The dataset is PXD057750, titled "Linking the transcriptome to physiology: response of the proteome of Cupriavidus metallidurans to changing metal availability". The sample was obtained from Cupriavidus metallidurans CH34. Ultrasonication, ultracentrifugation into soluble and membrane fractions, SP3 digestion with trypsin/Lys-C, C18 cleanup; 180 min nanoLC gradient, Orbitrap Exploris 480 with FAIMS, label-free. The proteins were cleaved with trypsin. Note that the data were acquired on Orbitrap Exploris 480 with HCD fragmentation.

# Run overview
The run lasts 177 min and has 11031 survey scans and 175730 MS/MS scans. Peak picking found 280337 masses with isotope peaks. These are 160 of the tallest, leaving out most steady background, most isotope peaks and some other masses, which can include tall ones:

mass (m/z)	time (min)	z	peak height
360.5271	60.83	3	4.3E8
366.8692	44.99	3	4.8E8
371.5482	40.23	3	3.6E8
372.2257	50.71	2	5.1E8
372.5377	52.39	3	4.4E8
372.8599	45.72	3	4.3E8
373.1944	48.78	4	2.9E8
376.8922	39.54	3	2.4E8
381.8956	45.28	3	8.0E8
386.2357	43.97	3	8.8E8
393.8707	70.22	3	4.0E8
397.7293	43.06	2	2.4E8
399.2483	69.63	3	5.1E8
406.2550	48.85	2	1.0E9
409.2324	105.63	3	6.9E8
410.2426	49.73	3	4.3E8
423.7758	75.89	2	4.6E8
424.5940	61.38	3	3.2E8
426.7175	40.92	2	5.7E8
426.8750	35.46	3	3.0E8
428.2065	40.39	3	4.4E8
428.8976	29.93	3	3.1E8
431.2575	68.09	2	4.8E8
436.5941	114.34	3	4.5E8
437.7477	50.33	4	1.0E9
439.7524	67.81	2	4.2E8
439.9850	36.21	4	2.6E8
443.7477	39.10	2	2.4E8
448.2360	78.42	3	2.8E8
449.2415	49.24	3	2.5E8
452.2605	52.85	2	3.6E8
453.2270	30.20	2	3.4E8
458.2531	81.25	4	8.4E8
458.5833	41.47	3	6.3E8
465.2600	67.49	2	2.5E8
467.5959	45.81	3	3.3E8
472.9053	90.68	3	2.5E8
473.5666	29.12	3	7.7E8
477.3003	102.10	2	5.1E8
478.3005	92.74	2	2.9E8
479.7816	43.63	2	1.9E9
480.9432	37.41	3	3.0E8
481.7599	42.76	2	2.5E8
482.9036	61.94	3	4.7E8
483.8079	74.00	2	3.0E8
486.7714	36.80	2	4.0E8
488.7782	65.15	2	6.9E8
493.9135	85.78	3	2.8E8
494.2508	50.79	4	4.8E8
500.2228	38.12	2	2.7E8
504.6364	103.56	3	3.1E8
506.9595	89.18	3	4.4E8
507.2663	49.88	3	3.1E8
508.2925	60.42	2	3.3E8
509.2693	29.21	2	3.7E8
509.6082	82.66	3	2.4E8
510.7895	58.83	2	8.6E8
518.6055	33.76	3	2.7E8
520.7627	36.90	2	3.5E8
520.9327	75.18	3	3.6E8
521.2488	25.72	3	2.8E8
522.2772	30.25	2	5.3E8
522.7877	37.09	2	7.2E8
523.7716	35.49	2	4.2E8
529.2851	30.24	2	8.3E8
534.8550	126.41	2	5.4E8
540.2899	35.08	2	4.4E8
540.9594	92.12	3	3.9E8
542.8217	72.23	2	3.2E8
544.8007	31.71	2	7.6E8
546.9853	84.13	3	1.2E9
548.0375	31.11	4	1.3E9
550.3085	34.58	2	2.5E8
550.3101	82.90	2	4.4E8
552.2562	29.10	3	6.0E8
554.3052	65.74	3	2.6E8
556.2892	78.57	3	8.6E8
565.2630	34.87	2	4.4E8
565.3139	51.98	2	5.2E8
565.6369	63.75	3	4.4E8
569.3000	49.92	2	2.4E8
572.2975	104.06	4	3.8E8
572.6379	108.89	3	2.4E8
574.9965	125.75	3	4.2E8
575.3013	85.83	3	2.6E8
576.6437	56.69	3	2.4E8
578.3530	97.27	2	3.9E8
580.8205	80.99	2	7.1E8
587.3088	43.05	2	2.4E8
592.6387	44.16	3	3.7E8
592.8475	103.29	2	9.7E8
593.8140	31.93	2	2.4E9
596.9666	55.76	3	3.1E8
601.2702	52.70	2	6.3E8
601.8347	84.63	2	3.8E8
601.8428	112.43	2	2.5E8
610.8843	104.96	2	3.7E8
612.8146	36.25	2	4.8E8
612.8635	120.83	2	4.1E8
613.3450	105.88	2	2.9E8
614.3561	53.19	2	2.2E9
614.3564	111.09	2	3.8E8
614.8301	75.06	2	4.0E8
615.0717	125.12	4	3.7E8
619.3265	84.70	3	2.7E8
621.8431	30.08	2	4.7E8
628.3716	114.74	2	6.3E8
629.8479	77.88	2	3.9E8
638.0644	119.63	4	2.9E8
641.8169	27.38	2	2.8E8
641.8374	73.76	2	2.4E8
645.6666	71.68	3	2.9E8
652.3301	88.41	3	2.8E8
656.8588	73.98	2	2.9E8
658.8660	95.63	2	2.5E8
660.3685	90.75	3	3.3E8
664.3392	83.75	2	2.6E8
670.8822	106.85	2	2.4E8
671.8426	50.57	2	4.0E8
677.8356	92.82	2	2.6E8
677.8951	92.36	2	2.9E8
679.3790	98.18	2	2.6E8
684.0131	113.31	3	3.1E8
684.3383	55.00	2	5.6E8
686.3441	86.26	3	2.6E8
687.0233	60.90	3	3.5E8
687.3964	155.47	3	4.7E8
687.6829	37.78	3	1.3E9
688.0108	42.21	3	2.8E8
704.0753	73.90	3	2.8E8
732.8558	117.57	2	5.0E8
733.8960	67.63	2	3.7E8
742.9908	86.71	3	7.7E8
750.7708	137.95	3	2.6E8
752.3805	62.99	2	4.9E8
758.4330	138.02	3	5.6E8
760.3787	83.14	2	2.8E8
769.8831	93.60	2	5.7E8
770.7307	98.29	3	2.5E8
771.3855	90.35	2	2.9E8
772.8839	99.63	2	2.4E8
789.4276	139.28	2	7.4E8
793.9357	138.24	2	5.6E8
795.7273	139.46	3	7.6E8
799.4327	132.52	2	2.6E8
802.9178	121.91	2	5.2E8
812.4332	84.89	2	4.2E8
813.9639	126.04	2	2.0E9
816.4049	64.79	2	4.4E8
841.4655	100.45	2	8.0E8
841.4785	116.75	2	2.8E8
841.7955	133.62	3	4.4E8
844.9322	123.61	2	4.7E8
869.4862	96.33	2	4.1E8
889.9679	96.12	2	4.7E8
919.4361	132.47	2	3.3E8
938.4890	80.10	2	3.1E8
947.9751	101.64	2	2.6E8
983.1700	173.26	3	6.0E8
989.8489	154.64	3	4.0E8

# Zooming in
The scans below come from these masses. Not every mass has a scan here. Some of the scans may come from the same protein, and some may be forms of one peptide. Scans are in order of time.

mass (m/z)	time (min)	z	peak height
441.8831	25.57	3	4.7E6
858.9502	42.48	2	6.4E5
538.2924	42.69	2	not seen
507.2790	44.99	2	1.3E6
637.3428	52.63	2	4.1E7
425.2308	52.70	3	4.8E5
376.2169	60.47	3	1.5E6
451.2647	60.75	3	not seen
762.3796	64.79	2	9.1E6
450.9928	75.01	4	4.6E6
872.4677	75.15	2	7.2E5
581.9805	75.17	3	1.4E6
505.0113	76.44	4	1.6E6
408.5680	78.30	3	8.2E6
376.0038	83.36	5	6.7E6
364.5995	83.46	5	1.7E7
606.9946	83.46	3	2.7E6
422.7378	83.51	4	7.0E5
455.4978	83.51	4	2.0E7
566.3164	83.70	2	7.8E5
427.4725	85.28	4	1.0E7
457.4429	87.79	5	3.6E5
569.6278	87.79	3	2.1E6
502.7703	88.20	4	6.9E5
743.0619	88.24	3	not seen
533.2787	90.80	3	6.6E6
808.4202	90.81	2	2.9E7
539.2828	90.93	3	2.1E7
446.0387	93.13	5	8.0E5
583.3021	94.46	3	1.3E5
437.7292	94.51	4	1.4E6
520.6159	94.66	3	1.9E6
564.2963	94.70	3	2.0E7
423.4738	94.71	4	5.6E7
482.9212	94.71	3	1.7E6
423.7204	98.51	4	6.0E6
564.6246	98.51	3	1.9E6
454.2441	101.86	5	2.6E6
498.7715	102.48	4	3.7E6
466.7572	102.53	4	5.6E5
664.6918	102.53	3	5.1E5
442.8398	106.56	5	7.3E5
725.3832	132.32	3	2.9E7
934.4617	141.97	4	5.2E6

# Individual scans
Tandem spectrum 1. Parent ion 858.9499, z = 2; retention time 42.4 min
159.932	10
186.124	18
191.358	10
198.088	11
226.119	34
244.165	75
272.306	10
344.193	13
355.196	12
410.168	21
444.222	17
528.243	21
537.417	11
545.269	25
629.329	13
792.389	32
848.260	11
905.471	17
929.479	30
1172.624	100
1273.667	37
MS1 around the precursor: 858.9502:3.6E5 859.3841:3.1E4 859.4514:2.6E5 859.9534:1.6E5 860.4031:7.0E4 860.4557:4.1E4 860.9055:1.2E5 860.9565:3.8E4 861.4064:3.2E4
What it could be: {"(cam)-NSGKTPGIIYGGAAEPK": "very low, 25%", "NSGK(cam)TPGIIYGGAAEPK": "very low, 15%", "something unlisted": "low, 60%"}
The site of the modification is ambiguous.
Protein: Large ribosomal subunit protein bL25 (rplY, Q1LRQ2), if the peptide is right
Fragment assignments (top candidate): 186.124 [int GK], 244.165 [y2], 355.196 [y3-H2O], 444.222 [b4], 528.243 [b5-NH3], 545.269 [b5], 629.329 [y7], 792.389 [y8], 905.471 [y9], 1172.624 [y12], 1273.667 [b13]

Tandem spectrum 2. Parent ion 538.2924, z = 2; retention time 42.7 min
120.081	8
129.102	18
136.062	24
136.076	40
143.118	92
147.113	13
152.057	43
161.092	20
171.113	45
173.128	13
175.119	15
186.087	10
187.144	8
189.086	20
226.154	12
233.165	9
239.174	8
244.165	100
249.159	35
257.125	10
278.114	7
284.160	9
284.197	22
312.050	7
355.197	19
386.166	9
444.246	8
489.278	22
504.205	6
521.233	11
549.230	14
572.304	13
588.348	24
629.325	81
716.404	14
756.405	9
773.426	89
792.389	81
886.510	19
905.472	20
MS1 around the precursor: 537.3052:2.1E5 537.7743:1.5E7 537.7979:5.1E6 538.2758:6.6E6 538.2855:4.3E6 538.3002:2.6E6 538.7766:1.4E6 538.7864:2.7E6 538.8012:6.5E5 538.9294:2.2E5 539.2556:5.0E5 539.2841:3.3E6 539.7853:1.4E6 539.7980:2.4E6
What it could be: {"GIIYGGAAEPK": "high, 99%"}
Protein: Large ribosomal subunit protein bL25 (rplY, Q1LRQ2)
Fragment assignments: 129.102 [y1-H2O], 136.076 [imm. Y], 143.118 [a2], 147.113 [y1], 171.113 [b2], 186.087 [int GGA], 226.154 [y2-H2O], 244.165 [y2], 257.125 [int GGAA], 278.114 [int YGG], 284.197 [b3], 355.197 [y3-H2O], 444.246 [y4], 572.304 [y6], 629.325 [y7], 792.389 [y8], 905.472 [y9]

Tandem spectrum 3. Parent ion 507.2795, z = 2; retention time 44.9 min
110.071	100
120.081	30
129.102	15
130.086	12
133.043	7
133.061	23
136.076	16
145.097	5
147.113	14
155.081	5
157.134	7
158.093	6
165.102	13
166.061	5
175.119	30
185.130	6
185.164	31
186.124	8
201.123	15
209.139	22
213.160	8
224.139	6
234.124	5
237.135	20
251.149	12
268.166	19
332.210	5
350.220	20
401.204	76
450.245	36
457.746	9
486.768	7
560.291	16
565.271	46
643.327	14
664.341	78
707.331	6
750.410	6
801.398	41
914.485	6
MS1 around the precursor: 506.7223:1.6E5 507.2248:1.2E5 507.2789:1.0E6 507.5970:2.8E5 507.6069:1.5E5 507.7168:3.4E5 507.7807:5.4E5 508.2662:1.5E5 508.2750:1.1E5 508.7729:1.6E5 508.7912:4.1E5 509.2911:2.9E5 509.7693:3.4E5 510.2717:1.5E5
What it could be: {"VLHVDFQR": "high, 99%"}
Protein: Large ribosomal subunit protein bL25 (rplY, Q1LRQ2)
Fragment assignments: 110.071 [imm. H], 120.081 [imm. F], 158.093 [y1-NH3], 175.119 [y1], 185.164 [a2], 209.139 [int HV-CO], 213.160 [b2], 237.135 [int HV], 251.149 [int LH], 332.210 [b3-H2O], 350.220 [b3], 401.204 [y6++], 450.245 [y3], 457.746 [y7++], 565.271 [y4], 664.341 [y5], 801.398 [y6], 914.485 [y7]

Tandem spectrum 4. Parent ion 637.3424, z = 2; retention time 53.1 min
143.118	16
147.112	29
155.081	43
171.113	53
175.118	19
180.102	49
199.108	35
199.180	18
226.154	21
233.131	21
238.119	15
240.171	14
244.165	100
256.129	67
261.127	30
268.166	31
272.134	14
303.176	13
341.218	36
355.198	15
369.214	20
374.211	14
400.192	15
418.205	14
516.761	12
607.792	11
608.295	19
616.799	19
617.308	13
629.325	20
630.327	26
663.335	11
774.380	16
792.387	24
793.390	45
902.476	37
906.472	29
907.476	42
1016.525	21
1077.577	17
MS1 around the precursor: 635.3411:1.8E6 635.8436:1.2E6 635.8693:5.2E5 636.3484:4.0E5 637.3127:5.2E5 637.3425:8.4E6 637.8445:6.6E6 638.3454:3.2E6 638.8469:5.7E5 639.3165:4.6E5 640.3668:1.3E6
Against scan 2, the neutral mass is about 198.10 Da heavier. Recurring here: scan 2's y1, y2, y7 and y8. Shifted by that mass: scan 2's b2 to 369.214 (b4 here).
What it could be: {"TPGIIYGGAAEPK": "high, 99%"}
Protein: Large ribosomal subunit protein bL25 (rplY, Q1LRQ2)
Fragment assignments: 147.112 [y1], 171.113 [a2], 199.108 [b2], 226.154 [y2-H2O], 238.119 [b3-H2O], 244.165 [y2], 256.129 [b3], 268.166 [int PGI], 341.218 [a4], 355.198 [y3-H2O], 369.214 [b4], 629.325 [y7], 774.380 [y8-H2O], 792.387 [y8]

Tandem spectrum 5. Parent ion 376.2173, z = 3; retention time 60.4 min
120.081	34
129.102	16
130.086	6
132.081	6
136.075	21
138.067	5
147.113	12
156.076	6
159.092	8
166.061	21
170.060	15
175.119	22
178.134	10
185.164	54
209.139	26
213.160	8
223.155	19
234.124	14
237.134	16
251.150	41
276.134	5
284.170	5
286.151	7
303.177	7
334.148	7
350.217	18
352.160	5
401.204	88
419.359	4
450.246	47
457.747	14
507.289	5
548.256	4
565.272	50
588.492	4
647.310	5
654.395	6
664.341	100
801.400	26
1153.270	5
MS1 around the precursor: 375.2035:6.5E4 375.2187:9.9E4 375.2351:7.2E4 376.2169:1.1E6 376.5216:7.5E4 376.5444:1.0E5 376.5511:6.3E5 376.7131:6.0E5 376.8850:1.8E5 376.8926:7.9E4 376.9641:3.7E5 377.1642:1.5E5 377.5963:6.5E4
Relative to scan 3, the neutral mass is about 113.09 Da heavier. Shared peaks include scan 3's y1, y3, y4, y5, y6, y6++ and y7++.
What it could be: {"LVLHVDFQR": "high, 99%"}
Protein: Large ribosomal subunit protein bL25 (rplY, Q1LRQ2)
Fragment assignments: 120.081 [imm. F], 175.119 [y1], 185.164 [a2], 209.139 [int HV-CO], 213.160 [b2], 223.155 [int LH-CO], 237.134 [int HV], 251.150 [int LH], 276.134 [int FQ], 286.151 [y2-NH3], 303.177 [y2], 350.217 [int VLH], 352.160 [int HVD], 401.204 [y6++], 450.246 [y3], 457.747 [y7++], 565.272 [y4], 647.310 [y5-NH3], 664.341 [y5], 801.400 [y6]

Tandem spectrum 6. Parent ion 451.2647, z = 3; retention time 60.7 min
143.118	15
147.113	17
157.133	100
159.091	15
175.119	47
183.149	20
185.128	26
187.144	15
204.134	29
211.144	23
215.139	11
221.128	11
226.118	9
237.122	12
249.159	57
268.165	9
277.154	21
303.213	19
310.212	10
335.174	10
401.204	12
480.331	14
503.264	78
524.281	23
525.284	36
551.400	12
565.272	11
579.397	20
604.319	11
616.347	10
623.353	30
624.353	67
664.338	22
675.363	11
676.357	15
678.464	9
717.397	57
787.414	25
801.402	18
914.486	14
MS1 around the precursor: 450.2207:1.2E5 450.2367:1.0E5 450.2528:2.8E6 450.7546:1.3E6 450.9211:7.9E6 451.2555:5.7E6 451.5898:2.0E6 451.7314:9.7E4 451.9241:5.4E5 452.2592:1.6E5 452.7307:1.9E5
Relative to scan 5, the neutral mass is about 225.14 Da heavier. Recurring here: scan 5's y1, y4, y5, y6 and y6++.
What it could be: {"KPLVLHVDFQR": "high, 98%"}
Protein: Large ribosomal subunit protein bL25 (rplY, Q1LRQ2)
Fragment assignments: 175.119 [y1], 211.144 [b4-NH3++], 401.204 [y6++], 551.400 [b5], 565.272 [y4], 664.338 [y5], 801.402 [y6], 914.486 [y7]

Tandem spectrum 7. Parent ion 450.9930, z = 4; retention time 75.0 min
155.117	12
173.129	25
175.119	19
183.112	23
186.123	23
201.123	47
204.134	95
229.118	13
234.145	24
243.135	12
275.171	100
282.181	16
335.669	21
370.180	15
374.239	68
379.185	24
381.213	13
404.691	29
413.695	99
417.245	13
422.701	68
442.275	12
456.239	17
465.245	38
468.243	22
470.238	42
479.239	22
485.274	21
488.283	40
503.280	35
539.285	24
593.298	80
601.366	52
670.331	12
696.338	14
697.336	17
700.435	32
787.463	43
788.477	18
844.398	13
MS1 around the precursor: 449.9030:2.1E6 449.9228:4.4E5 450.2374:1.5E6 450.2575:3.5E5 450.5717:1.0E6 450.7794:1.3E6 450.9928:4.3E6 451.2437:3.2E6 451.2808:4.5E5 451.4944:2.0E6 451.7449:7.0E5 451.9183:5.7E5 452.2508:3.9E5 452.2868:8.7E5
What it could be: {"K(cam)EAFHSSILDLEVAGK": "medium, 70%", "KEAFH(cam)SSILDLEVAGK": "very low, 10%", "(cam)-KEAFHSSILDLEVAGK": "very low, 10%", "something unlisted": "very low, 10%"}
The site of the modification is ambiguous.
Protein: Large ribosomal subunit protein bL25 (rplY, Q1LRQ2)
Fragment assignments (top candidate): 173.129 [int SI-CO], 183.112 [int SI-H2O], 186.123 [y2-H2O], 201.123 [int SI], 204.134 [y2], 229.118 [int LD], 243.135 [int LE], 275.171 [y3], 335.669 [b5++], 370.180 [b6-H2O++], 374.239 [y4], 379.185 [b6++], 413.695 [b7-H2O++], 422.701 [b7++], 470.238 [b8-H2O++], 479.239 [b8++], 485.274 [y5-H2O], 503.280 [y5], 539.285 [y15+++], 593.298 [b10++], 670.331 [b5], 844.398 [b7]

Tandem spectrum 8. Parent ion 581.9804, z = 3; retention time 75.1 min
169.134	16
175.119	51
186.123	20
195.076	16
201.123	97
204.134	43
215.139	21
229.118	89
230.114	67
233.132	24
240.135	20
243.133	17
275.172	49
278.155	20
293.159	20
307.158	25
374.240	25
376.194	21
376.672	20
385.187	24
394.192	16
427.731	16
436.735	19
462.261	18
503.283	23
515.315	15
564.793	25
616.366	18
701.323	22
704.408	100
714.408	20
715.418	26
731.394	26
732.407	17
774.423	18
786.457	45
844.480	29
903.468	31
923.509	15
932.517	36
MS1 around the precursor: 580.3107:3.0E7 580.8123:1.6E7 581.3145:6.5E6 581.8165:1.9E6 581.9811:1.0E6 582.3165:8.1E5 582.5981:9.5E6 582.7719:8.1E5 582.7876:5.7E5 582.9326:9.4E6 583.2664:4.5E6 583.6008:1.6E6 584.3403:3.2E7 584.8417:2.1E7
What it could be: {"KEAFHSSILDLEVAGK": "high, 99%"}
Protein: Large ribosomal subunit protein bL25 (rplY, Q1LRQ2)
Fragment assignments: 186.123 [y2-H2O], 204.134 [y2], 230.114 [b4-NH3++], 240.135 [b2-H2O], 275.172 [y3], 307.158 [b5++], 374.240 [y4], 385.187 [b7-H2O++], 394.192 [b7++], 503.283 [y5], 564.793 [b10++], 616.366 [y6], 731.394 [y7], 844.480 [y8]

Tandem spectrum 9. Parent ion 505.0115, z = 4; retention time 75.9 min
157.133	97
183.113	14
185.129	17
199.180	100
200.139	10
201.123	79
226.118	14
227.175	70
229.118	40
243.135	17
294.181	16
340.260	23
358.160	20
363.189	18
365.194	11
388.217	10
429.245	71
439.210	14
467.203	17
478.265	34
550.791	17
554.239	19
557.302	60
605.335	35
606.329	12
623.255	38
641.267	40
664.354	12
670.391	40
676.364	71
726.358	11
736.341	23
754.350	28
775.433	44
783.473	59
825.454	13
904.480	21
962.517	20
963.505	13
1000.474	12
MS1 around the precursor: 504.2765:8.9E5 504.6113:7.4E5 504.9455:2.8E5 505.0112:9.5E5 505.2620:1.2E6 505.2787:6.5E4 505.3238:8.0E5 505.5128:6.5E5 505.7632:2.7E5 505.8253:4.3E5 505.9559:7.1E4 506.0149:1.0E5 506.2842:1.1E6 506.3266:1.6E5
What it could be: {"EAFHSSILDLEVAGK(cam)SEK": "low, 40%", "something unlisted": "low, 60%"}
Protein: Large ribosomal subunit protein bL25 (rplY, Q1LRQ2), if the peptide is right
Fragment assignments: 358.160 [int DLE], 363.189 [y3], 388.217 [y7++], 467.203 [b4-H2O], 554.239 [b5-H2O], 557.302 [y15+++], 605.335 [y5], 606.329 [y16+++], 641.267 [b6-H2O], 676.364 [y6], 726.358 [b14-H2O++], 754.350 [b7-H2O], 775.433 [y7], 904.480 [y8], 1000.474 [b9]

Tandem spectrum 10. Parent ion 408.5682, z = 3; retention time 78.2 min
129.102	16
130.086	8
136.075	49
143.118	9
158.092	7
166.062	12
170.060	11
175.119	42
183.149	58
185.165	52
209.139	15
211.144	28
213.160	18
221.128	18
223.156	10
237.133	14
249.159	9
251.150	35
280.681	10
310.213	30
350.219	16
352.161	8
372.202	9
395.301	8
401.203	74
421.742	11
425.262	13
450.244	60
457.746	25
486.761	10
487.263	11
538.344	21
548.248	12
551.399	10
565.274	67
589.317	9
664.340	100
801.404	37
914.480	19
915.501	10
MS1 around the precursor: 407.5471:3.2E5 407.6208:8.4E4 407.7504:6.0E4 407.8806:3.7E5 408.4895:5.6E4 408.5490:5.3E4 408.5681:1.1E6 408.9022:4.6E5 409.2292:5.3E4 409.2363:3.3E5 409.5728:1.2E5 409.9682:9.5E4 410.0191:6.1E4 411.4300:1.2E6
Compared with scan 5, this peptide measures about 97.05 Da heavier. Recurring here: that scan's y1, y3, y4, y5, y6, y6++ and y7++. Moved by the same mass: scan 5's b2 to 310.213 (b3 here).
What it could be: {"PLVLHVDFQR": "high, 99%"}
Protein: Large ribosomal subunit protein bL25 (rplY, Q1LRQ2)
Fragment assignments: 158.092 [y1-NH3], 175.119 [y1], 183.149 [a2], 185.165 [int LV-CO], 209.139 [int HV-CO], 211.144 [b2], 213.160 [int LV], 223.156 [int LH-CO], 237.133 [int HV], 251.150 [int LH], 280.681 [b5++], 310.213 [b3], 350.219 [int VLH], 352.161 [int HVD], 401.203 [y6++], 450.244 [y3], 457.746 [y7++], 548.248 [y4-NH3], 565.274 [y4], 664.340 [y5], 801.404 [y6], 914.480 [y7]

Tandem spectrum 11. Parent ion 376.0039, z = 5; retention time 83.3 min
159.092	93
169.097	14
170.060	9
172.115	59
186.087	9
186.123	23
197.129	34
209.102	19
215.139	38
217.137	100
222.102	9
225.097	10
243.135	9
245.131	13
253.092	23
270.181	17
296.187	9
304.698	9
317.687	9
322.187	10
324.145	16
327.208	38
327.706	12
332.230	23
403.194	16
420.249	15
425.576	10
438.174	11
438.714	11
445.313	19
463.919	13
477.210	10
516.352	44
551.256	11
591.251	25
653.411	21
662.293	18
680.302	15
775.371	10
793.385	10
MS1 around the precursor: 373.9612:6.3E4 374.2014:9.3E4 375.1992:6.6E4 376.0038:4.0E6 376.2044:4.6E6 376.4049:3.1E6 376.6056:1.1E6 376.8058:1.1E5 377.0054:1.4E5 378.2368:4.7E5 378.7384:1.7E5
What it could be: {"MIELDHNALWHALK(cam)K": "medium, 65%", "MIELDHNALWHALKK(cam)": "very low, 10%", "something unlisted": "very low, 25%"}
The site of the modification is ambiguous.
Protein: Large ribosomal subunit protein bL25 (rplY, Q1LRQ2), if the peptide is right
Fragment assignments (top candidate): 159.092 [imm. W], 186.087 [int NA], 209.102 [int HA], 215.139 [int IE-CO], 217.137 [a2], 225.097 [int DH-CO], 243.135 [int IE], 245.131 [b2], 253.092 [int DH], 322.187 [int HAL], 324.145 [int WH], 327.208 [y5++], 332.230 [y2], 420.249 [y6++], 425.576 [y10+++], 438.174 [int DHNA], 445.313 [y3], 463.919 [y11+++], 516.352 [y4], 653.411 [y5]

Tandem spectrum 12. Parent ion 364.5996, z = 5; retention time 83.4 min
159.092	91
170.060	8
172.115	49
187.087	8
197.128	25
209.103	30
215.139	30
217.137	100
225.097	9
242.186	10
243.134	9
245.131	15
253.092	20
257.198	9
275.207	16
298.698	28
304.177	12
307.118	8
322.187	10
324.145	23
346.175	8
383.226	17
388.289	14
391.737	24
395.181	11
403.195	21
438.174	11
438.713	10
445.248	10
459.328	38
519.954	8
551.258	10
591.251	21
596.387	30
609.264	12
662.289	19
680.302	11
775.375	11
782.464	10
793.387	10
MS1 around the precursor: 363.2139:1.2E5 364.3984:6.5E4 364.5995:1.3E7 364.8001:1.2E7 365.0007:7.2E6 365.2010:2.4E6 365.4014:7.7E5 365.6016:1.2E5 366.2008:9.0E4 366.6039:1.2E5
What it could be: {"MIELDHNALWHALKK": "fairly high, 90%"}
Protein: Large ribosomal subunit protein bL25 (rplY, Q1LRQ2)
Fragment assignments: 159.092 [imm. W], 209.103 [int HA], 215.139 [int IE-CO], 217.137 [a2], 225.097 [int DH-CO], 242.186 [int LK], 243.134 [int IE], 245.131 [b2], 253.092 [int DH], 257.198 [y2-H2O], 275.207 [y2], 298.698 [y5++], 322.187 [int HAL], 324.145 [int WH], 346.175 [a3], 383.226 [y6-NH3++], 388.289 [y3], 391.737 [y6++], 395.181 [int WHA], 438.174 [int DHNA], 459.328 [y4], 596.387 [y5], 782.464 [y6]

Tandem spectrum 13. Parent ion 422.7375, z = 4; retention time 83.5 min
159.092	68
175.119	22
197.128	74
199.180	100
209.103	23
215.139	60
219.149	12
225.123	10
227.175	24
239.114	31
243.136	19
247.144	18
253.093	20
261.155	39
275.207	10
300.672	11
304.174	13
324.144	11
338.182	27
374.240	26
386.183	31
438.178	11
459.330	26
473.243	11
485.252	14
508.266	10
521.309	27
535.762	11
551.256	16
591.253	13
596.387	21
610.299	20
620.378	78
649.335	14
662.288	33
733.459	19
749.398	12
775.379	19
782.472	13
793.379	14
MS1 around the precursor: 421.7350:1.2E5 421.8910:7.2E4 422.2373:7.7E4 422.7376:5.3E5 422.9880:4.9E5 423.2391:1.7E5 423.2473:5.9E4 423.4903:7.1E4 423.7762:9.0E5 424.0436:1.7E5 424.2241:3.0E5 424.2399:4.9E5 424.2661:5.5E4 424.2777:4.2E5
Relative to scan 12, the neutral mass is about 131.04 Da lighter. Shared peaks include that scan's y2, y4, y5 and y6.
What it could be: {"IELDHNALWHALKK": "fairly high, 90%"}
Protein: Large ribosomal subunit protein bL25 (rplY, Q1LRQ2)
Fragment assignments: 159.092 [imm. W], 215.139 [a2], 225.123 [b2-H2O], 243.136 [b2], 275.207 [y2], 459.330 [y4], 485.252 [int NALW], 508.266 [int ALWH], 596.387 [y5], 775.379 [b7-H2O], 782.472 [y6], 793.379 [b7]

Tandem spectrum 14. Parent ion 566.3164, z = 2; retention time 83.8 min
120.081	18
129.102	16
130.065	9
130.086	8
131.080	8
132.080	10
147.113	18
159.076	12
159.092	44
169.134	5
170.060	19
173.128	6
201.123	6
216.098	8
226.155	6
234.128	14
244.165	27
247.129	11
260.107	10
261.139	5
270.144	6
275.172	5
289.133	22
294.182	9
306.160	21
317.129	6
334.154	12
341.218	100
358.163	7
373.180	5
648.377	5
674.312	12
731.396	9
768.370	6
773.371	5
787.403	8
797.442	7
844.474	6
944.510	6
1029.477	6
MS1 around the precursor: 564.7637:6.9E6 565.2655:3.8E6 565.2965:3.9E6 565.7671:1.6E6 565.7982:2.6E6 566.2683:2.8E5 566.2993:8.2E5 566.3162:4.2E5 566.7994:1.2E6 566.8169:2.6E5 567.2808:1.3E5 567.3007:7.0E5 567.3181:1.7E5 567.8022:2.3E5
Against scan 8, this peptide measures about 612.30 Da lighter. The peaks in common include that scan's y3, y7 and y8.
What it could be: {"SSILDLEVAGK": "fairly high, 90%"}
Protein: Large ribosomal subunit protein bL25 (rplY, Q1LRQ2)
Fragment assignments: 129.102 [y1-H2O], 130.086 [y1-NH3], 147.113 [y1], 270.144 [b3-H2O], 275.172 [y3], 731.396 [y7], 844.474 [y8]

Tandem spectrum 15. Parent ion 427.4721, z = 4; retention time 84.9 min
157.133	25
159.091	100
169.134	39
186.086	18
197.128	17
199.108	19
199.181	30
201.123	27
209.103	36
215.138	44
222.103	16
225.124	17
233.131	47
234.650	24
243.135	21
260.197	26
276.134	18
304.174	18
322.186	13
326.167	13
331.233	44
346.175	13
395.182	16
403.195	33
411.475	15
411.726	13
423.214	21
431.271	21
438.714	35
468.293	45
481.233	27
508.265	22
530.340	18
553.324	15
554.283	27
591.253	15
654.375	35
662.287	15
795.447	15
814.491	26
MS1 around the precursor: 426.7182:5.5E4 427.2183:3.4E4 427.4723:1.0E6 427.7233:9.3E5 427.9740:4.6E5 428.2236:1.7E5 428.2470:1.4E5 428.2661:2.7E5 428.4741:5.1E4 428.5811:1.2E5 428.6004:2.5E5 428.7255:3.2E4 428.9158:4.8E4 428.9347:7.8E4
What it could be: {"M(ox)IELDHNALWHALK": "fairly high, 90%"}
Protein: Large ribosomal subunit protein bL25 (rplY, Q1LRQ2)
Fragment assignments: 159.091 [imm. W], 197.128 [b2-CH4SO], 233.131 [a2], 234.650 [y4++], 260.197 [y2], 322.186 [int HAL], 331.233 [y3], 395.182 [int WHA], 411.475 [p-CH4SO++++], 411.726 [p-CH4SO++++ M+1], 423.214 [p-NH3++++], 468.293 [y4], 508.265 [int ALWH], 554.283 [b5-CH4SO], 654.375 [y5]

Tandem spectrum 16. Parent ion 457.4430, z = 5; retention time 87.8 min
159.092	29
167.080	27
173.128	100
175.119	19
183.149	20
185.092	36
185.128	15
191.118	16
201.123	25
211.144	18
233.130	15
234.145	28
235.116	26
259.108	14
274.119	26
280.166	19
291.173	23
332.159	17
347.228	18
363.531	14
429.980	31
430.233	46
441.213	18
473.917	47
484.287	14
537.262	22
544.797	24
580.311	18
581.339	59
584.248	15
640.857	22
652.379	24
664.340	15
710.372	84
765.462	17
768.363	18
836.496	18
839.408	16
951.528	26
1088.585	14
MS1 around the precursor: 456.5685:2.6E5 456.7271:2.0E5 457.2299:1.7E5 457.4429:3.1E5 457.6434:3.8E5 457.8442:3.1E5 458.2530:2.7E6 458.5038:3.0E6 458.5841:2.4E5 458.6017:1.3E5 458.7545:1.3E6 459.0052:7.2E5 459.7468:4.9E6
What it could be: not identified

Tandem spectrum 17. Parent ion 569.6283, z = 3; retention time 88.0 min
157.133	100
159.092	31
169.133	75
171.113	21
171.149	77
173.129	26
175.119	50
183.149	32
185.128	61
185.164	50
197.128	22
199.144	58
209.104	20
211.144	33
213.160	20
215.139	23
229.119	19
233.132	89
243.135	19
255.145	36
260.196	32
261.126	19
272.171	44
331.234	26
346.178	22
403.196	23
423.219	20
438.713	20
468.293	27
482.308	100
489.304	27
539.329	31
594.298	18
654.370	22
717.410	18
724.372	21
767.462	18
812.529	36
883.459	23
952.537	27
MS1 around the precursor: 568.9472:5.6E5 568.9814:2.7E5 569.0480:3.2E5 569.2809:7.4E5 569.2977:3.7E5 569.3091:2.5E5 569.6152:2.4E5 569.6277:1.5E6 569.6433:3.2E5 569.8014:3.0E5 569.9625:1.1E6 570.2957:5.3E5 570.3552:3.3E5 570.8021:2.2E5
The same neutral mass as scan 15, in a different charge state, but 3 min later. Shared peaks include that scan's y2, y3, y4 and y5.
What it could be: {"M(ox)IELDHNALWHALK": "high, 99%"}
Protein: Large ribosomal subunit protein bL25 (rplY, Q1LRQ2)
Fragment assignments: 159.092 [imm. W], 197.128 [b2-CH4SO], 233.132 [a2], 260.196 [y2], 261.126 [b2], 331.234 [y3], 468.293 [y4], 594.298 [y10-NH3++], 654.370 [y5], 767.462 [y6], 952.537 [y8]

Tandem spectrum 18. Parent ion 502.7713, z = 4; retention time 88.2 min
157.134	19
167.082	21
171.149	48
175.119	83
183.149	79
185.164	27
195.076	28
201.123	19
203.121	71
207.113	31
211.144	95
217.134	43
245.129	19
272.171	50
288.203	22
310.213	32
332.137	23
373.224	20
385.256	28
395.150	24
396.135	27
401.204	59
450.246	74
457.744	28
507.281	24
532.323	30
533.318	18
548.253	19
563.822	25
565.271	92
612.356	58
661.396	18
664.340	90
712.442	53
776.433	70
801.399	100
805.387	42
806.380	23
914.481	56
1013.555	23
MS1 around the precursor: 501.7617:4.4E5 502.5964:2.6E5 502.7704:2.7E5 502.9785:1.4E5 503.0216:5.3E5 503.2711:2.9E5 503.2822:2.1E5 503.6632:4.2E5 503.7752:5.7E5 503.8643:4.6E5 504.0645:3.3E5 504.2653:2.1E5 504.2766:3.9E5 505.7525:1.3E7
Compared with scan 6, the neutral mass is about 656.28 Da heavier. Shared peaks include scan 6's y1, y4, y5, y6, y6++ and y7.
What it could be: {"QM(ox)HPFKPLVLHVDFQR": "fairly high, 90%", "QMH(ox)PFKPLVLHVDFQR": "very low, 5%"}
The site of the modification is ambiguous.
Protein: Large ribosomal subunit protein bL25 (rplY, Q1LRQ2)
Fragment assignments (top candidate): 175.119 [y1], 183.149 [int PL-CO], 211.144 [int PL], 217.134 [int PF-CO], 245.129 [int PF], 310.213 [int PLV], 373.224 [int PFK], 395.150 [b3-H2O], 396.135 [b3-NH3], 401.204 [y6++], 450.246 [y3], 457.744 [y7++], 507.281 [y8++], 548.253 [y4-NH3], 563.822 [y9++], 565.271 [y4], 612.356 [y10++], 664.340 [y5], 801.399 [y6], 914.481 [y7], 1013.555 [y8]

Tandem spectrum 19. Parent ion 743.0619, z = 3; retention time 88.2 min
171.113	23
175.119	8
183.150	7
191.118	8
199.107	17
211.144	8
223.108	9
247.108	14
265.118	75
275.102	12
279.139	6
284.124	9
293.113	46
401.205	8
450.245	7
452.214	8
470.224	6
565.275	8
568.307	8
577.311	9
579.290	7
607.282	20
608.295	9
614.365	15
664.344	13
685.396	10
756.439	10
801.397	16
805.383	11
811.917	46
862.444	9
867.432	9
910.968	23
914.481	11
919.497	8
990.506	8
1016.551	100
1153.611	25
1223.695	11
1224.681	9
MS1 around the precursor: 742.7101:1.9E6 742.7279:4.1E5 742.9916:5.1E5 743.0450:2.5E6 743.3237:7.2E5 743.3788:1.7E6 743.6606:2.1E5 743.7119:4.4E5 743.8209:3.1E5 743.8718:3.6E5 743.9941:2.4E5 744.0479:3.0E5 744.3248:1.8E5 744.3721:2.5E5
What it could be: {"AFQM(ox)HPFKPLVLHVDFQR via the M+1 peak": "fairly high, 85%", "something unlisted": "very low, 15%"}
Protein: Large ribosomal subunit protein bL25 (rplY, Q1LRQ2)
Fragment assignments: 175.119 [y1], 191.118 [a2], 401.205 [y6++], 450.245 [y3], 565.275 [y4], 664.344 [y5], 801.397 [y6], 914.481 [y7], 1223.695 [y10]

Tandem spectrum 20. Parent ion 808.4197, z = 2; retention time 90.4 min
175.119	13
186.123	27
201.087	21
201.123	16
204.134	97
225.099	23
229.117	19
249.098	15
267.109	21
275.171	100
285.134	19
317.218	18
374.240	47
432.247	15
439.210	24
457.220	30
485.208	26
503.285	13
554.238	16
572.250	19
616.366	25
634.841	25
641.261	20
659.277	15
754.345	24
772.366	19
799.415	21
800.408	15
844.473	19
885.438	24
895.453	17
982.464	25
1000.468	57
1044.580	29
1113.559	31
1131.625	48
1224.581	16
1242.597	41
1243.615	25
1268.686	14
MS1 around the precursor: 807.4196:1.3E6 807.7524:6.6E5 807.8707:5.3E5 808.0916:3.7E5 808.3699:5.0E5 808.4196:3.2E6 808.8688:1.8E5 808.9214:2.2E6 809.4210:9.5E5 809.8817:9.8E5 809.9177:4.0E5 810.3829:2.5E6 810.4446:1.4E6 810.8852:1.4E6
Against scan 8, the neutral mass is about 128.09 Da lighter. Recurring here: that scan's y2, y3, y4, y5, y6 and y8.
What it could be: {"EAFHSSILDLEVAGK": "high, 99%"}
Protein: Large ribosomal subunit protein bL25 (rplY, Q1LRQ2)
Fragment assignments: 186.123 [y2-H2O], 201.087 [b2], 201.123 [int SI], 204.134 [y2], 225.099 [int HS], 229.117 [int LD], 275.171 [y3], 285.134 [int FH], 374.240 [y4], 457.220 [a4], 485.208 [b4], 503.285 [y5], 554.238 [b5-H2O], 572.250 [b5], 616.366 [y6], 634.841 [y12++], 641.261 [b6-H2O], 659.277 [b6], 754.345 [b7-H2O], 772.366 [b7], 799.415 [p-H2O++], 844.473 [y8], 885.438 [b8], 982.464 [b9-H2O], 1000.468 [b9], 1044.580 [y10], 1113.559 [b10], 1131.625 [y11], 1224.581 [b11-H2O], 1242.597 [b11], 1268.686 [y12]

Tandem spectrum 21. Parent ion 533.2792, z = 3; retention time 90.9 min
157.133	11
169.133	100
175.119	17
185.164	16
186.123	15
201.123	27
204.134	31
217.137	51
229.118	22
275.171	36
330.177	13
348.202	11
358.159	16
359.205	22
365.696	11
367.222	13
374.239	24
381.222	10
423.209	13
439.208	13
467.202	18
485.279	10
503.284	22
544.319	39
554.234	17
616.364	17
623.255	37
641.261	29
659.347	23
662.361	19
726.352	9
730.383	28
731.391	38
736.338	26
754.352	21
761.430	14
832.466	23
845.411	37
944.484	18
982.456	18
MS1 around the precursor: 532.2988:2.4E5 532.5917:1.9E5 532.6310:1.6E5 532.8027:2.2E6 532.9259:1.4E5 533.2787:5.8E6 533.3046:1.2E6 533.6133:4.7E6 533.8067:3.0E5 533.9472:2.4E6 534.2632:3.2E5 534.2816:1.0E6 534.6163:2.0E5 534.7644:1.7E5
Relative to scan 20, this peptide measures about 18.01 Da lighter. Recurring here: scan 20's y2, y3, y4, y5 and y6. Moved by the same mass: scan 20's b4 to 467.202, b5 to 554.234, b6 to 641.261, b7 to 754.352, b9 to 982.456.
What it could be: {"(pyro)-EAFHSSILDLEVAGK": "medium, 75%", "something unlisted": "very low, 25%"}
Protein: Large ribosomal subunit protein bL25 (rplY, Q1LRQ2), if the peptide is right
Fragment assignments: 186.123 [y2-H2O], 204.134 [y2], 275.171 [y3], 358.159 [int DLE], 374.239 [y4], 439.208 [a4], 467.202 [b4], 503.284 [y5], 554.234 [b5], 616.364 [y6], 623.255 [b6-H2O], 641.261 [b6], 726.352 [b14++], 731.391 [y7], 736.338 [b7-H2O], 754.352 [b7], 982.456 [b9]

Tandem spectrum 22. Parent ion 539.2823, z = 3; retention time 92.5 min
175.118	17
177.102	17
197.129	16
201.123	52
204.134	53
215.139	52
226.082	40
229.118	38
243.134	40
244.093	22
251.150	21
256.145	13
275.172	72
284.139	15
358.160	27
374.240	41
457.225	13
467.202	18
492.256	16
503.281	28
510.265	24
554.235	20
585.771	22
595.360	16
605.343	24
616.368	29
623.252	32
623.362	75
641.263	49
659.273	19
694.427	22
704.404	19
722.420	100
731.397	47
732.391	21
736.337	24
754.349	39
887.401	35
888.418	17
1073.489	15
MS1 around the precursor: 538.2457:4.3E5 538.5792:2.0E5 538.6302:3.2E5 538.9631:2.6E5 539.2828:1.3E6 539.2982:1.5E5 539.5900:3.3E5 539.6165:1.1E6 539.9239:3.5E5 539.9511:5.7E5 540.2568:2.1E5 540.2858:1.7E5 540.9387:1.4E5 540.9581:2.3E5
Same neutral mass as scan 20, in a different charge state, but 2 min later. Recurring here: that scan's b6, y2, y3, y4, y5 and y6.
What it could be: {"EAFHSSILDLEVAGK": "high, 99%"}
Protein: Large ribosomal subunit protein bL25 (rplY, Q1LRQ2)
Fragment assignments: 204.134 [y2], 275.172 [y3], 358.160 [int DLE], 374.240 [y4], 467.202 [b4-H2O], 503.281 [y5], 554.235 [b5-H2O], 616.368 [y6], 641.263 [b6-H2O], 659.273 [b6], 731.397 [y7], 754.349 [b7-H2O]

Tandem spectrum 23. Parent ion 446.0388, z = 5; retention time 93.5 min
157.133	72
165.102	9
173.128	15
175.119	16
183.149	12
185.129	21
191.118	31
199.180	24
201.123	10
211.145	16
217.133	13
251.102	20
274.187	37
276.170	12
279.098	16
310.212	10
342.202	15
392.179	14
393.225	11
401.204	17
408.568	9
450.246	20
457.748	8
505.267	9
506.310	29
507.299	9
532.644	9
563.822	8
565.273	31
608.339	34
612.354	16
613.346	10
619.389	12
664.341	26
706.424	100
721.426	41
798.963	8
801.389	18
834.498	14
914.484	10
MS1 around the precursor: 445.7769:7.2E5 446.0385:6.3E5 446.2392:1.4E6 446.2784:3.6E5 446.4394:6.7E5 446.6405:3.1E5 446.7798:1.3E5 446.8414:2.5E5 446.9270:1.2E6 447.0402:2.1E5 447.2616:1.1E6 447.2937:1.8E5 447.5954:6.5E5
Relative to scan 18, this peptide measures about 218.10 Da heavier. Recurring here: that scan's y3, y4, y5, y6++, y7, y7++, y9++ and y10++.
What it could be: {"AFQM(ox)HPFKPLVLHVDFQR": "high, 99%"}
Protein: Large ribosomal subunit protein bL25 (rplY, Q1LRQ2)
Fragment assignments: 175.119 [y1], 191.118 [a2], 310.212 [int PLV], 401.204 [y6++], 408.568 [y10+++], 450.246 [y3], 457.748 [y7++], 532.644 [y13+++], 563.822 [y9++], 565.273 [y4], 612.354 [y10++], 664.341 [y5], 914.484 [y7]
Looks chimeric with: AISLLFAR, charge 2, m/z 445.78; its peaks: 185.129 [b2], 393.225 [y3], 506.310 [y4], 619.389 [y5], 706.424 [y6]

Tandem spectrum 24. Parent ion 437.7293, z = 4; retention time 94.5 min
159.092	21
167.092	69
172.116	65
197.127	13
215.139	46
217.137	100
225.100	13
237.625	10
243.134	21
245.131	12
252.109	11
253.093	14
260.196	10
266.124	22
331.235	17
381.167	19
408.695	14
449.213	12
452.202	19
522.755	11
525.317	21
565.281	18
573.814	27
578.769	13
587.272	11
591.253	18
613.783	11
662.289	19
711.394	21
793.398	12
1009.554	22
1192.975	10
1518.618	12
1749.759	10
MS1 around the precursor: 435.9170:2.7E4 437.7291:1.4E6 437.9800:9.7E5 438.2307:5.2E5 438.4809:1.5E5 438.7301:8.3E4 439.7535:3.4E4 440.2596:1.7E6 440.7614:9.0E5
Against scan 12, this peptide measures about 71.07 Da lighter. The peaks in common include scan 12's b2. Moved by the same mass: scan 12's y5 to 525.317 (y4 here), y6 to 711.394 (y5 here).
What it could be: {"MIELDHNALWH(cam)ALK": "fairly high, 90%"}
Protein: Large ribosomal subunit protein bL25 (rplY, Q1LRQ2)
Fragment assignments: 159.092 [imm. W], 217.137 [a2], 245.131 [b2], 260.196 [y2], 331.235 [y3], 452.202 [int WH(cam)A], 525.317 [y4], 573.814 [y9++], 711.394 [y5], 1009.554 [y8]

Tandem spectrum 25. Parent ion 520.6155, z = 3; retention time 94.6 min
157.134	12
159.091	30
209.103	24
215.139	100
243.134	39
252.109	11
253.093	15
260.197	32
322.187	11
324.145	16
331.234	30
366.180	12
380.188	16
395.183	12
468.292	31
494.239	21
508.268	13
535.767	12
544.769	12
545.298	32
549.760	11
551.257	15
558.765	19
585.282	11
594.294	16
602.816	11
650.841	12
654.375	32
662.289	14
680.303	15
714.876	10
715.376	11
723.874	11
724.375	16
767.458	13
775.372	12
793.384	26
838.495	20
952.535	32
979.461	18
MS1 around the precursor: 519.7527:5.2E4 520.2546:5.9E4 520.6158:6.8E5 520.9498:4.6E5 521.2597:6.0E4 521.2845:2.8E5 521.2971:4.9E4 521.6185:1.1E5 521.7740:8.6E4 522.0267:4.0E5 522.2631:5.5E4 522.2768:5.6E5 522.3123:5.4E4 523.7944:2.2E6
Compared with scan 13, the neutral mass is about 128.10 Da lighter. Recurring here: scan 13's b2 and b7. Shifted by that mass: that scan's y4 to 331.234 (y3 here), y5 to 468.292 (y4 here), y6 to 654.375 (y5 here).
What it could be: {"IELDHNALWHALK": "high, 99%"}
Protein: Large ribosomal subunit protein bL25 (rplY, Q1LRQ2)
Fragment assignments: 159.091 [imm. W], 209.103 [int HA], 215.139 [a2], 243.134 [b2], 252.109 [int HN], 253.093 [int DH], 260.197 [y2], 322.187 [int HAL], 324.145 [int WH], 331.234 [y3], 366.180 [int LDH], 395.183 [int WHA], 468.292 [y4], 508.268 [int ALWH], 545.298 [y9++], 594.294 [y10-NH3++], 602.816 [y10++], 650.841 [y11-NH3++], 654.375 [y5], 714.876 [y12-H2O++], 715.376 [y12-H2O++ M+1], 723.874 [y12++], 724.375 [y12++ M+1], 767.458 [y6], 775.372 [b7-H2O], 793.384 [b7], 838.495 [y7], 952.535 [y8]

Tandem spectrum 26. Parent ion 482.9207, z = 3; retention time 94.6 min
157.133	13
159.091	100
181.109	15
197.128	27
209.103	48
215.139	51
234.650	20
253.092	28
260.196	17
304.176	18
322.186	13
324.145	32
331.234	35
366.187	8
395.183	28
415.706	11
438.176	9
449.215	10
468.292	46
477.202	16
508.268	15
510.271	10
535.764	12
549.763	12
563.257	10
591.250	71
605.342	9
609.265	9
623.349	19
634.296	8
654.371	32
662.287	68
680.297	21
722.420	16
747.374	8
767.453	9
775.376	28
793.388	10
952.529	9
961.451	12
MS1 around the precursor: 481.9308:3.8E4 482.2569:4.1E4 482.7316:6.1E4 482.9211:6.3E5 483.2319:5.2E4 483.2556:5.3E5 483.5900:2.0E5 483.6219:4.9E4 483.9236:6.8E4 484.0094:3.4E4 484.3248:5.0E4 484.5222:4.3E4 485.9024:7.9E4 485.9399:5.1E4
Against scan 25, the neutral mass is about 113.08 Da lighter. Shared peaks include scan 25's y2, y3, y4, y5, y6 and y8. Moved by the same mass: that scan's b7 to 680.297 (b6 here).
What it could be: {"ELDHNALWHALK": "high, 99%"}
Protein: Large ribosomal subunit protein bL25 (rplY, Q1LRQ2)
Fragment assignments: 159.091 [imm. W], 181.109 [int HA-CO], 209.103 [int HA], 215.139 [a2], 234.650 [y4++], 253.092 [int DH], 260.196 [y2], 322.186 [int HAL], 324.145 [int WH], 331.234 [y3], 395.183 [int WHA], 438.176 [int DHNA], 468.292 [y4], 477.202 [b4-H2O], 508.268 [int ALWH], 549.763 [b9-H2O++], 591.250 [b5-H2O], 609.265 [b5], 654.371 [y5], 662.287 [b6-H2O], 680.297 [b6], 767.453 [y6], 775.376 [b7-H2O], 793.388 [b7], 952.529 [y8], 961.451 [b8-H2O]

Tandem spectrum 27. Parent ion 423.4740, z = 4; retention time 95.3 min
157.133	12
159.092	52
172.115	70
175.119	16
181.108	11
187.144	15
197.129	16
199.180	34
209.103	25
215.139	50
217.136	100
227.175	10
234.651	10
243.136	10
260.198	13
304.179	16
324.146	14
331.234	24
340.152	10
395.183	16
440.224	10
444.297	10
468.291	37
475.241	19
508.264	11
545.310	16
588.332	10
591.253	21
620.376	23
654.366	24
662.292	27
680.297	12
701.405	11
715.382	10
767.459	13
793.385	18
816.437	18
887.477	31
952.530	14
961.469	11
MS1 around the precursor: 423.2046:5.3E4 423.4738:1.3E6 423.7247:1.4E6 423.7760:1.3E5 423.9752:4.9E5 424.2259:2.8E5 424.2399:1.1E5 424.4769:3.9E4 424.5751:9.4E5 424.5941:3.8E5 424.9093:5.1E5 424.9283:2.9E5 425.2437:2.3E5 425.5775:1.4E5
Compared with scan 24, this peptide measures about 57.02 Da lighter. The peaks in common include that scan's y2 and y3. Moved by the same mass, divided by the ion's charge: scan 24's y4 to 468.291, y5 to 654.366, y8 to 952.530, y9++ to 545.310.
What it could be: {"MIELDHNALWHALK": "high, 99%"}
Protein: Large ribosomal subunit protein bL25 (rplY, Q1LRQ2)
Fragment assignments: 159.092 [imm. W], 217.136 [a2], 234.651 [y4++], 260.198 [y2], 331.234 [y3], 395.183 [int WHA], 468.291 [y4], 508.264 [int ALWH], 545.310 [y9++], 654.366 [y5], 767.459 [y6], 952.530 [y8]

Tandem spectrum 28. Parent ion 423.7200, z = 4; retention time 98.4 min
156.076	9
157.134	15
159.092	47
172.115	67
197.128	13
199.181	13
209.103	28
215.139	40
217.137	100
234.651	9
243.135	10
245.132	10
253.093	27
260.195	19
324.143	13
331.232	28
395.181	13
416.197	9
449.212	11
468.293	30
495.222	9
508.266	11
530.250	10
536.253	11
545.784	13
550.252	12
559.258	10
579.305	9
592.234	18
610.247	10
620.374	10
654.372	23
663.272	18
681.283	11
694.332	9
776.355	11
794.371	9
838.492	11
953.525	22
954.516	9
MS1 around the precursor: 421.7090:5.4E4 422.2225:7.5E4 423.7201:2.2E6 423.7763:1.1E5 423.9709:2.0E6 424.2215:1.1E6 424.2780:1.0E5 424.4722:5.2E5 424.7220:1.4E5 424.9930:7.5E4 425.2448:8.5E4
Relative to scan 27, this peptide measures about 0.98 Da heavier. The peaks in common include scan 27's y2, y3, y4, y4++ and y5. Shifted by that mass: that scan's y8 to 953.525.
What it could be: {"MIELDHN(deam)ALWHALK": "high, 98%"}
Protein: Large ribosomal subunit protein bL25 (rplY, Q1LRQ2)
Fragment assignments: 159.092 [imm. W], 209.103 [int HA], 215.139 [int IE-CO], 217.137 [a2], 234.651 [y4++], 243.135 [int IE], 245.132 [b2], 253.093 [int DH], 260.195 [y2], 324.143 [int WH], 331.232 [y3], 395.181 [int WHA], 468.293 [y4], 495.222 [int ELDH], 508.266 [int ALWH], 545.784 [y9++], 654.372 [y5], 838.492 [y7], 953.525 [y8]

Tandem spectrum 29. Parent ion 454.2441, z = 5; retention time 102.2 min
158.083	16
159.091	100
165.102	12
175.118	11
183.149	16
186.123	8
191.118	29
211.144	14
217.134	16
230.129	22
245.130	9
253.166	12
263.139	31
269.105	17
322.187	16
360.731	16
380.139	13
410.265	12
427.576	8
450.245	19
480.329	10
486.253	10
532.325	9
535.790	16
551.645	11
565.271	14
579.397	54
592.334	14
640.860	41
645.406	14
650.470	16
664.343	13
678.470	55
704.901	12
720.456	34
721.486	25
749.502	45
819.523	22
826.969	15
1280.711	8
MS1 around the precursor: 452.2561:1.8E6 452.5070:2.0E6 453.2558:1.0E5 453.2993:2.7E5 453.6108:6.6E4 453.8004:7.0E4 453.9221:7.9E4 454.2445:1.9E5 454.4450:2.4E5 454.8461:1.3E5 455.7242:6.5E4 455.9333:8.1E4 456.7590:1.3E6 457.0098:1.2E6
Against scan 23, the neutral mass is about 41.03 Da heavier. Recurring here: scan 23's y1, y3, y4 and y5.
What it could be: {"AFQMHPFKPLVLH(cam)VDFQR": "medium, 75%", "something unlisted": "very low, 25%"}
Protein: Large ribosomal subunit protein bL25 (rplY, Q1LRQ2), if the peptide is right
Fragment assignments: 175.118 [y1], 191.118 [a2], 427.576 [y10+++], 450.245 [y3], 486.253 [y7++], 535.790 [y8++], 551.645 [y13+++], 565.271 [y4], 592.334 [y9++], 640.860 [y10++], 664.343 [y5], 704.901 [y11++], 826.969 [y13++], 1280.711 [y10]

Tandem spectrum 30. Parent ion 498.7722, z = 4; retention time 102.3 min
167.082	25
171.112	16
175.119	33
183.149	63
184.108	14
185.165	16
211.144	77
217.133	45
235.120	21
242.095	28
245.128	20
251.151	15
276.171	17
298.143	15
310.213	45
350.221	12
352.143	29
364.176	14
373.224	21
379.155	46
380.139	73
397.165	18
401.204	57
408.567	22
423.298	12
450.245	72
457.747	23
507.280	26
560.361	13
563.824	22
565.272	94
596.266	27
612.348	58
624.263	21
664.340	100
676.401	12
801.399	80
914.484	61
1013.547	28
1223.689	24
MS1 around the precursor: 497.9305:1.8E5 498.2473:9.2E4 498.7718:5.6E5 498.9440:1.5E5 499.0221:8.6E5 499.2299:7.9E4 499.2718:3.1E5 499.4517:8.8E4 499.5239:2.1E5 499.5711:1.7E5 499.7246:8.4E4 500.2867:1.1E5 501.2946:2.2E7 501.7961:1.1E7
Against scan 18, the neutral mass is about 16.00 Da lighter. Shared peaks include scan 18's y6, y6++, y7, y7++, y8, y8++, y9++ and y10++.
What it could be: {"QMHPFKPLVLHVDFQR": "high, 99%"}
Protein: Large ribosomal subunit protein bL25 (rplY, Q1LRQ2)
Fragment assignments: 175.119 [y1], 183.149 [int PL-CO], 211.144 [int PL], 217.133 [int PF-CO], 235.120 [int HP], 242.095 [b2-H2O], 245.128 [int PF], 251.151 [int LH], 276.171 [int FK], 310.213 [int PLV], 350.221 [int VLH], 373.224 [int PFK], 379.155 [b3-H2O], 380.139 [b3-NH3], 397.165 [b3], 401.204 [y6++], 408.567 [y10+++], 423.298 [int PLVL], 450.245 [y3], 457.747 [y7++], 507.280 [y8++], 563.824 [y9++], 565.272 [y4], 612.348 [y10++], 624.263 [b5-NH3], 664.340 [y5], 676.401 [y11++], 801.399 [y6], 914.484 [y7], 1013.547 [y8], 1223.689 [y10]

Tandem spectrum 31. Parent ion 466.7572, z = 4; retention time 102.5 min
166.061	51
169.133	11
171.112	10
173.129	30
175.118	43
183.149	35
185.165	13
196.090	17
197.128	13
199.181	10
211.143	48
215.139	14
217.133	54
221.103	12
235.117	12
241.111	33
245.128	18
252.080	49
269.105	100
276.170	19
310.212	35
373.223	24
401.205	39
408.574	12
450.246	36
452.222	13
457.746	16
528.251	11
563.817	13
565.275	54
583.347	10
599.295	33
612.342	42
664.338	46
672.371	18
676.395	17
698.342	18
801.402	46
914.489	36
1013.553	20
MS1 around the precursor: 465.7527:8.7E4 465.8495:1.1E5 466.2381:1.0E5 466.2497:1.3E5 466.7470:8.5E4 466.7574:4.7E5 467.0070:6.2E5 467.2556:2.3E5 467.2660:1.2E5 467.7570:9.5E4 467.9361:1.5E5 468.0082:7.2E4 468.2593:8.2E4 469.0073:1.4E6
Relative to scan 30, the neutral mass is about 128.06 Da lighter. Shared peaks include scan 30's y6++, y7, y7++, y8, y9++, y10++, y10+++ and y11++. Moved by the same mass: that scan's b3 to 269.105 (b2 here).
What it could be: {"MHPFKPLVLHVDFQR": "high, 99%"}
Protein: Large ribosomal subunit protein bL25 (rplY, Q1LRQ2)
Fragment assignments: 175.118 [y1], 183.149 [int PL-CO], 211.143 [int PL], 217.133 [int PF-CO], 235.117 [int HP], 241.111 [a2], 245.128 [int PF], 269.105 [b2], 276.170 [int FK], 310.212 [int PLV], 373.223 [int PFK], 401.205 [y6++], 408.574 [y10+++], 450.246 [y3], 457.746 [y7++], 563.817 [y9++], 565.275 [y4], 612.342 [y10++], 664.338 [y5], 676.395 [y11++], 801.402 [y6], 914.489 [y7], 1013.553 [y8]

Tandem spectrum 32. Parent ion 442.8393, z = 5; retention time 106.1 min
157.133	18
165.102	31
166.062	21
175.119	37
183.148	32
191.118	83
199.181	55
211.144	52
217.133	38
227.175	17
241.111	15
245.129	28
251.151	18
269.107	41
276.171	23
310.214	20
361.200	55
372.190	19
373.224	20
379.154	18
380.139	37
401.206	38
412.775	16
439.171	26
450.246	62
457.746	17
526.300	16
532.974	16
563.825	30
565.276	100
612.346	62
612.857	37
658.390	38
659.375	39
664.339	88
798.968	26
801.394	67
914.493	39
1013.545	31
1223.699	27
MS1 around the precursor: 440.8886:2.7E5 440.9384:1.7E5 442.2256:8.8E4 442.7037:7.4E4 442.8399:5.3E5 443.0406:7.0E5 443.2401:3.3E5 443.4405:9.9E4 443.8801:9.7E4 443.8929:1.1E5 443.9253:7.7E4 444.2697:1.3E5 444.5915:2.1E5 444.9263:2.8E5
Relative to scan 23, the neutral mass is about 16.00 Da lighter. Shared peaks include scan 23's y3, y4, y5, y6++, y7, y7++, y9++ and y10++.
What it could be: {"AFQMHPFKPLVLHVDFQR": "high, 99%"}
Protein: Large ribosomal subunit protein bL25 (rplY, Q1LRQ2)
Fragment assignments: 175.119 [y1], 183.148 [int PL-CO], 191.118 [a2], 211.144 [int PL], 217.133 [int PF-CO], 241.111 [int MH-CO], 245.129 [int PF], 251.151 [int LH], 269.107 [int MH], 276.171 [int FK], 310.214 [int PLV], 373.224 [int PFK], 401.206 [y6++], 450.246 [y3], 457.746 [y7++], 563.825 [y9++], 565.276 [y4], 612.346 [y10++], 664.339 [y5], 801.394 [y6], 914.493 [y7], 1013.545 [y8], 1223.699 [y10]

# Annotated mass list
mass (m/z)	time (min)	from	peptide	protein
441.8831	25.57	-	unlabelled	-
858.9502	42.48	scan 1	(cam)-NSGKTPGIIYGGAAEPK (only a guess)	rplY, if the peptide is right
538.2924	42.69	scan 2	GIIYGGAAEPK	rplY
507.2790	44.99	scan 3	VLHVDFQR	rplY
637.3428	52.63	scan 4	TPGIIYGGAAEPK	rplY
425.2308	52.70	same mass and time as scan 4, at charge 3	TPGIIYGGAAEPK	rplY
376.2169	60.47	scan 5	LVLHVDFQR	rplY
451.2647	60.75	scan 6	KPLVLHVDFQR	rplY
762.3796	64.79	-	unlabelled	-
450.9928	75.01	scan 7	K(cam)EAFHSSILDLEVAGK (site uncertain)	rplY
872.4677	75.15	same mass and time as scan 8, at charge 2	KEAFHSSILDLEVAGK	rplY
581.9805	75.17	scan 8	KEAFHSSILDLEVAGK	rplY
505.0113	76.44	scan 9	EAFHSSILDLEVAGK(cam)SEK (only a guess)	rplY, if the peptide is right
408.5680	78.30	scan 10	PLVLHVDFQR	rplY
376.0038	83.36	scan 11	MIELDHNALWHALK(cam)K (uncertain)	rplY, if the peptide is right
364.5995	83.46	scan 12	MIELDHNALWHALKK	rplY
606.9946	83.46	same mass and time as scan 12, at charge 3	MIELDHNALWHALKK	rplY
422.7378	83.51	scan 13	IELDHNALWHALKK	rplY
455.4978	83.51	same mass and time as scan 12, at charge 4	MIELDHNALWHALKK	rplY
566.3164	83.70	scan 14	SSILDLEVAGK	rplY
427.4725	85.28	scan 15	M(ox)IELDHNALWHALK	rplY
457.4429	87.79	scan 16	unlabelled	-
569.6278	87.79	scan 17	M(ox)IELDHNALWHALK	rplY
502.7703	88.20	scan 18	QM(ox)HPFKPLVLHVDFQR (site uncertain)	rplY
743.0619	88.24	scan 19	AFQM(ox)HPFKPLVLHVDFQR via the M+1 peak	rplY
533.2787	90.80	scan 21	(pyro)-EAFHSSILDLEVAGK (uncertain)	rplY, if the peptide is right
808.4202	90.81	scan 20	EAFHSSILDLEVAGK	rplY
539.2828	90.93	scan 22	EAFHSSILDLEVAGK	rplY
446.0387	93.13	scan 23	AFQM(ox)HPFKPLVLHVDFQR	rplY
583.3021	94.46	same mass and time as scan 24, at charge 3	MIELDHNALWH(cam)ALK	rplY
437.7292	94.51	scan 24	MIELDHNALWH(cam)ALK	rplY
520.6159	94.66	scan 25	IELDHNALWHALK	rplY
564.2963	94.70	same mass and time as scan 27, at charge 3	MIELDHNALWHALK	rplY
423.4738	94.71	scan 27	MIELDHNALWHALK	rplY
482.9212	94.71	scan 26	ELDHNALWHALK	rplY
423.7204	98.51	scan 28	MIELDHN(deam)ALWHALK	rplY
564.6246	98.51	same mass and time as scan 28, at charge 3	MIELDHN(deam)ALWHALK	rplY
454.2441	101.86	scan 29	AFQMHPFKPLVLH(cam)VDFQR (uncertain)	rplY, if the peptide is right
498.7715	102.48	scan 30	QMHPFKPLVLHVDFQR	rplY
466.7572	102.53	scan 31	MHPFKPLVLHVDFQR	rplY
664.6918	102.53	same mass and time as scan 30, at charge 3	QMHPFKPLVLHVDFQR	rplY
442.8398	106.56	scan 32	AFQMHPFKPLVLHVDFQR	rplY
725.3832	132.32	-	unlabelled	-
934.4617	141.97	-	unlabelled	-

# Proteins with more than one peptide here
- Scans 2, 3, 4, 5, 6, 7, 8, 10, 12, 13, 14, 15, 17, 18, 19, 20, 22, 23, 24, 25, 26, 27, 28, 30, 31 and 32: 17 peptides of Large ribosomal subunit protein bL25 (rplY, Q1LRQ2). These scans cover residues 25-67 and 75-92 of its 203 residues. Scans 1, 9, 11, 21 and 29 may belong here too.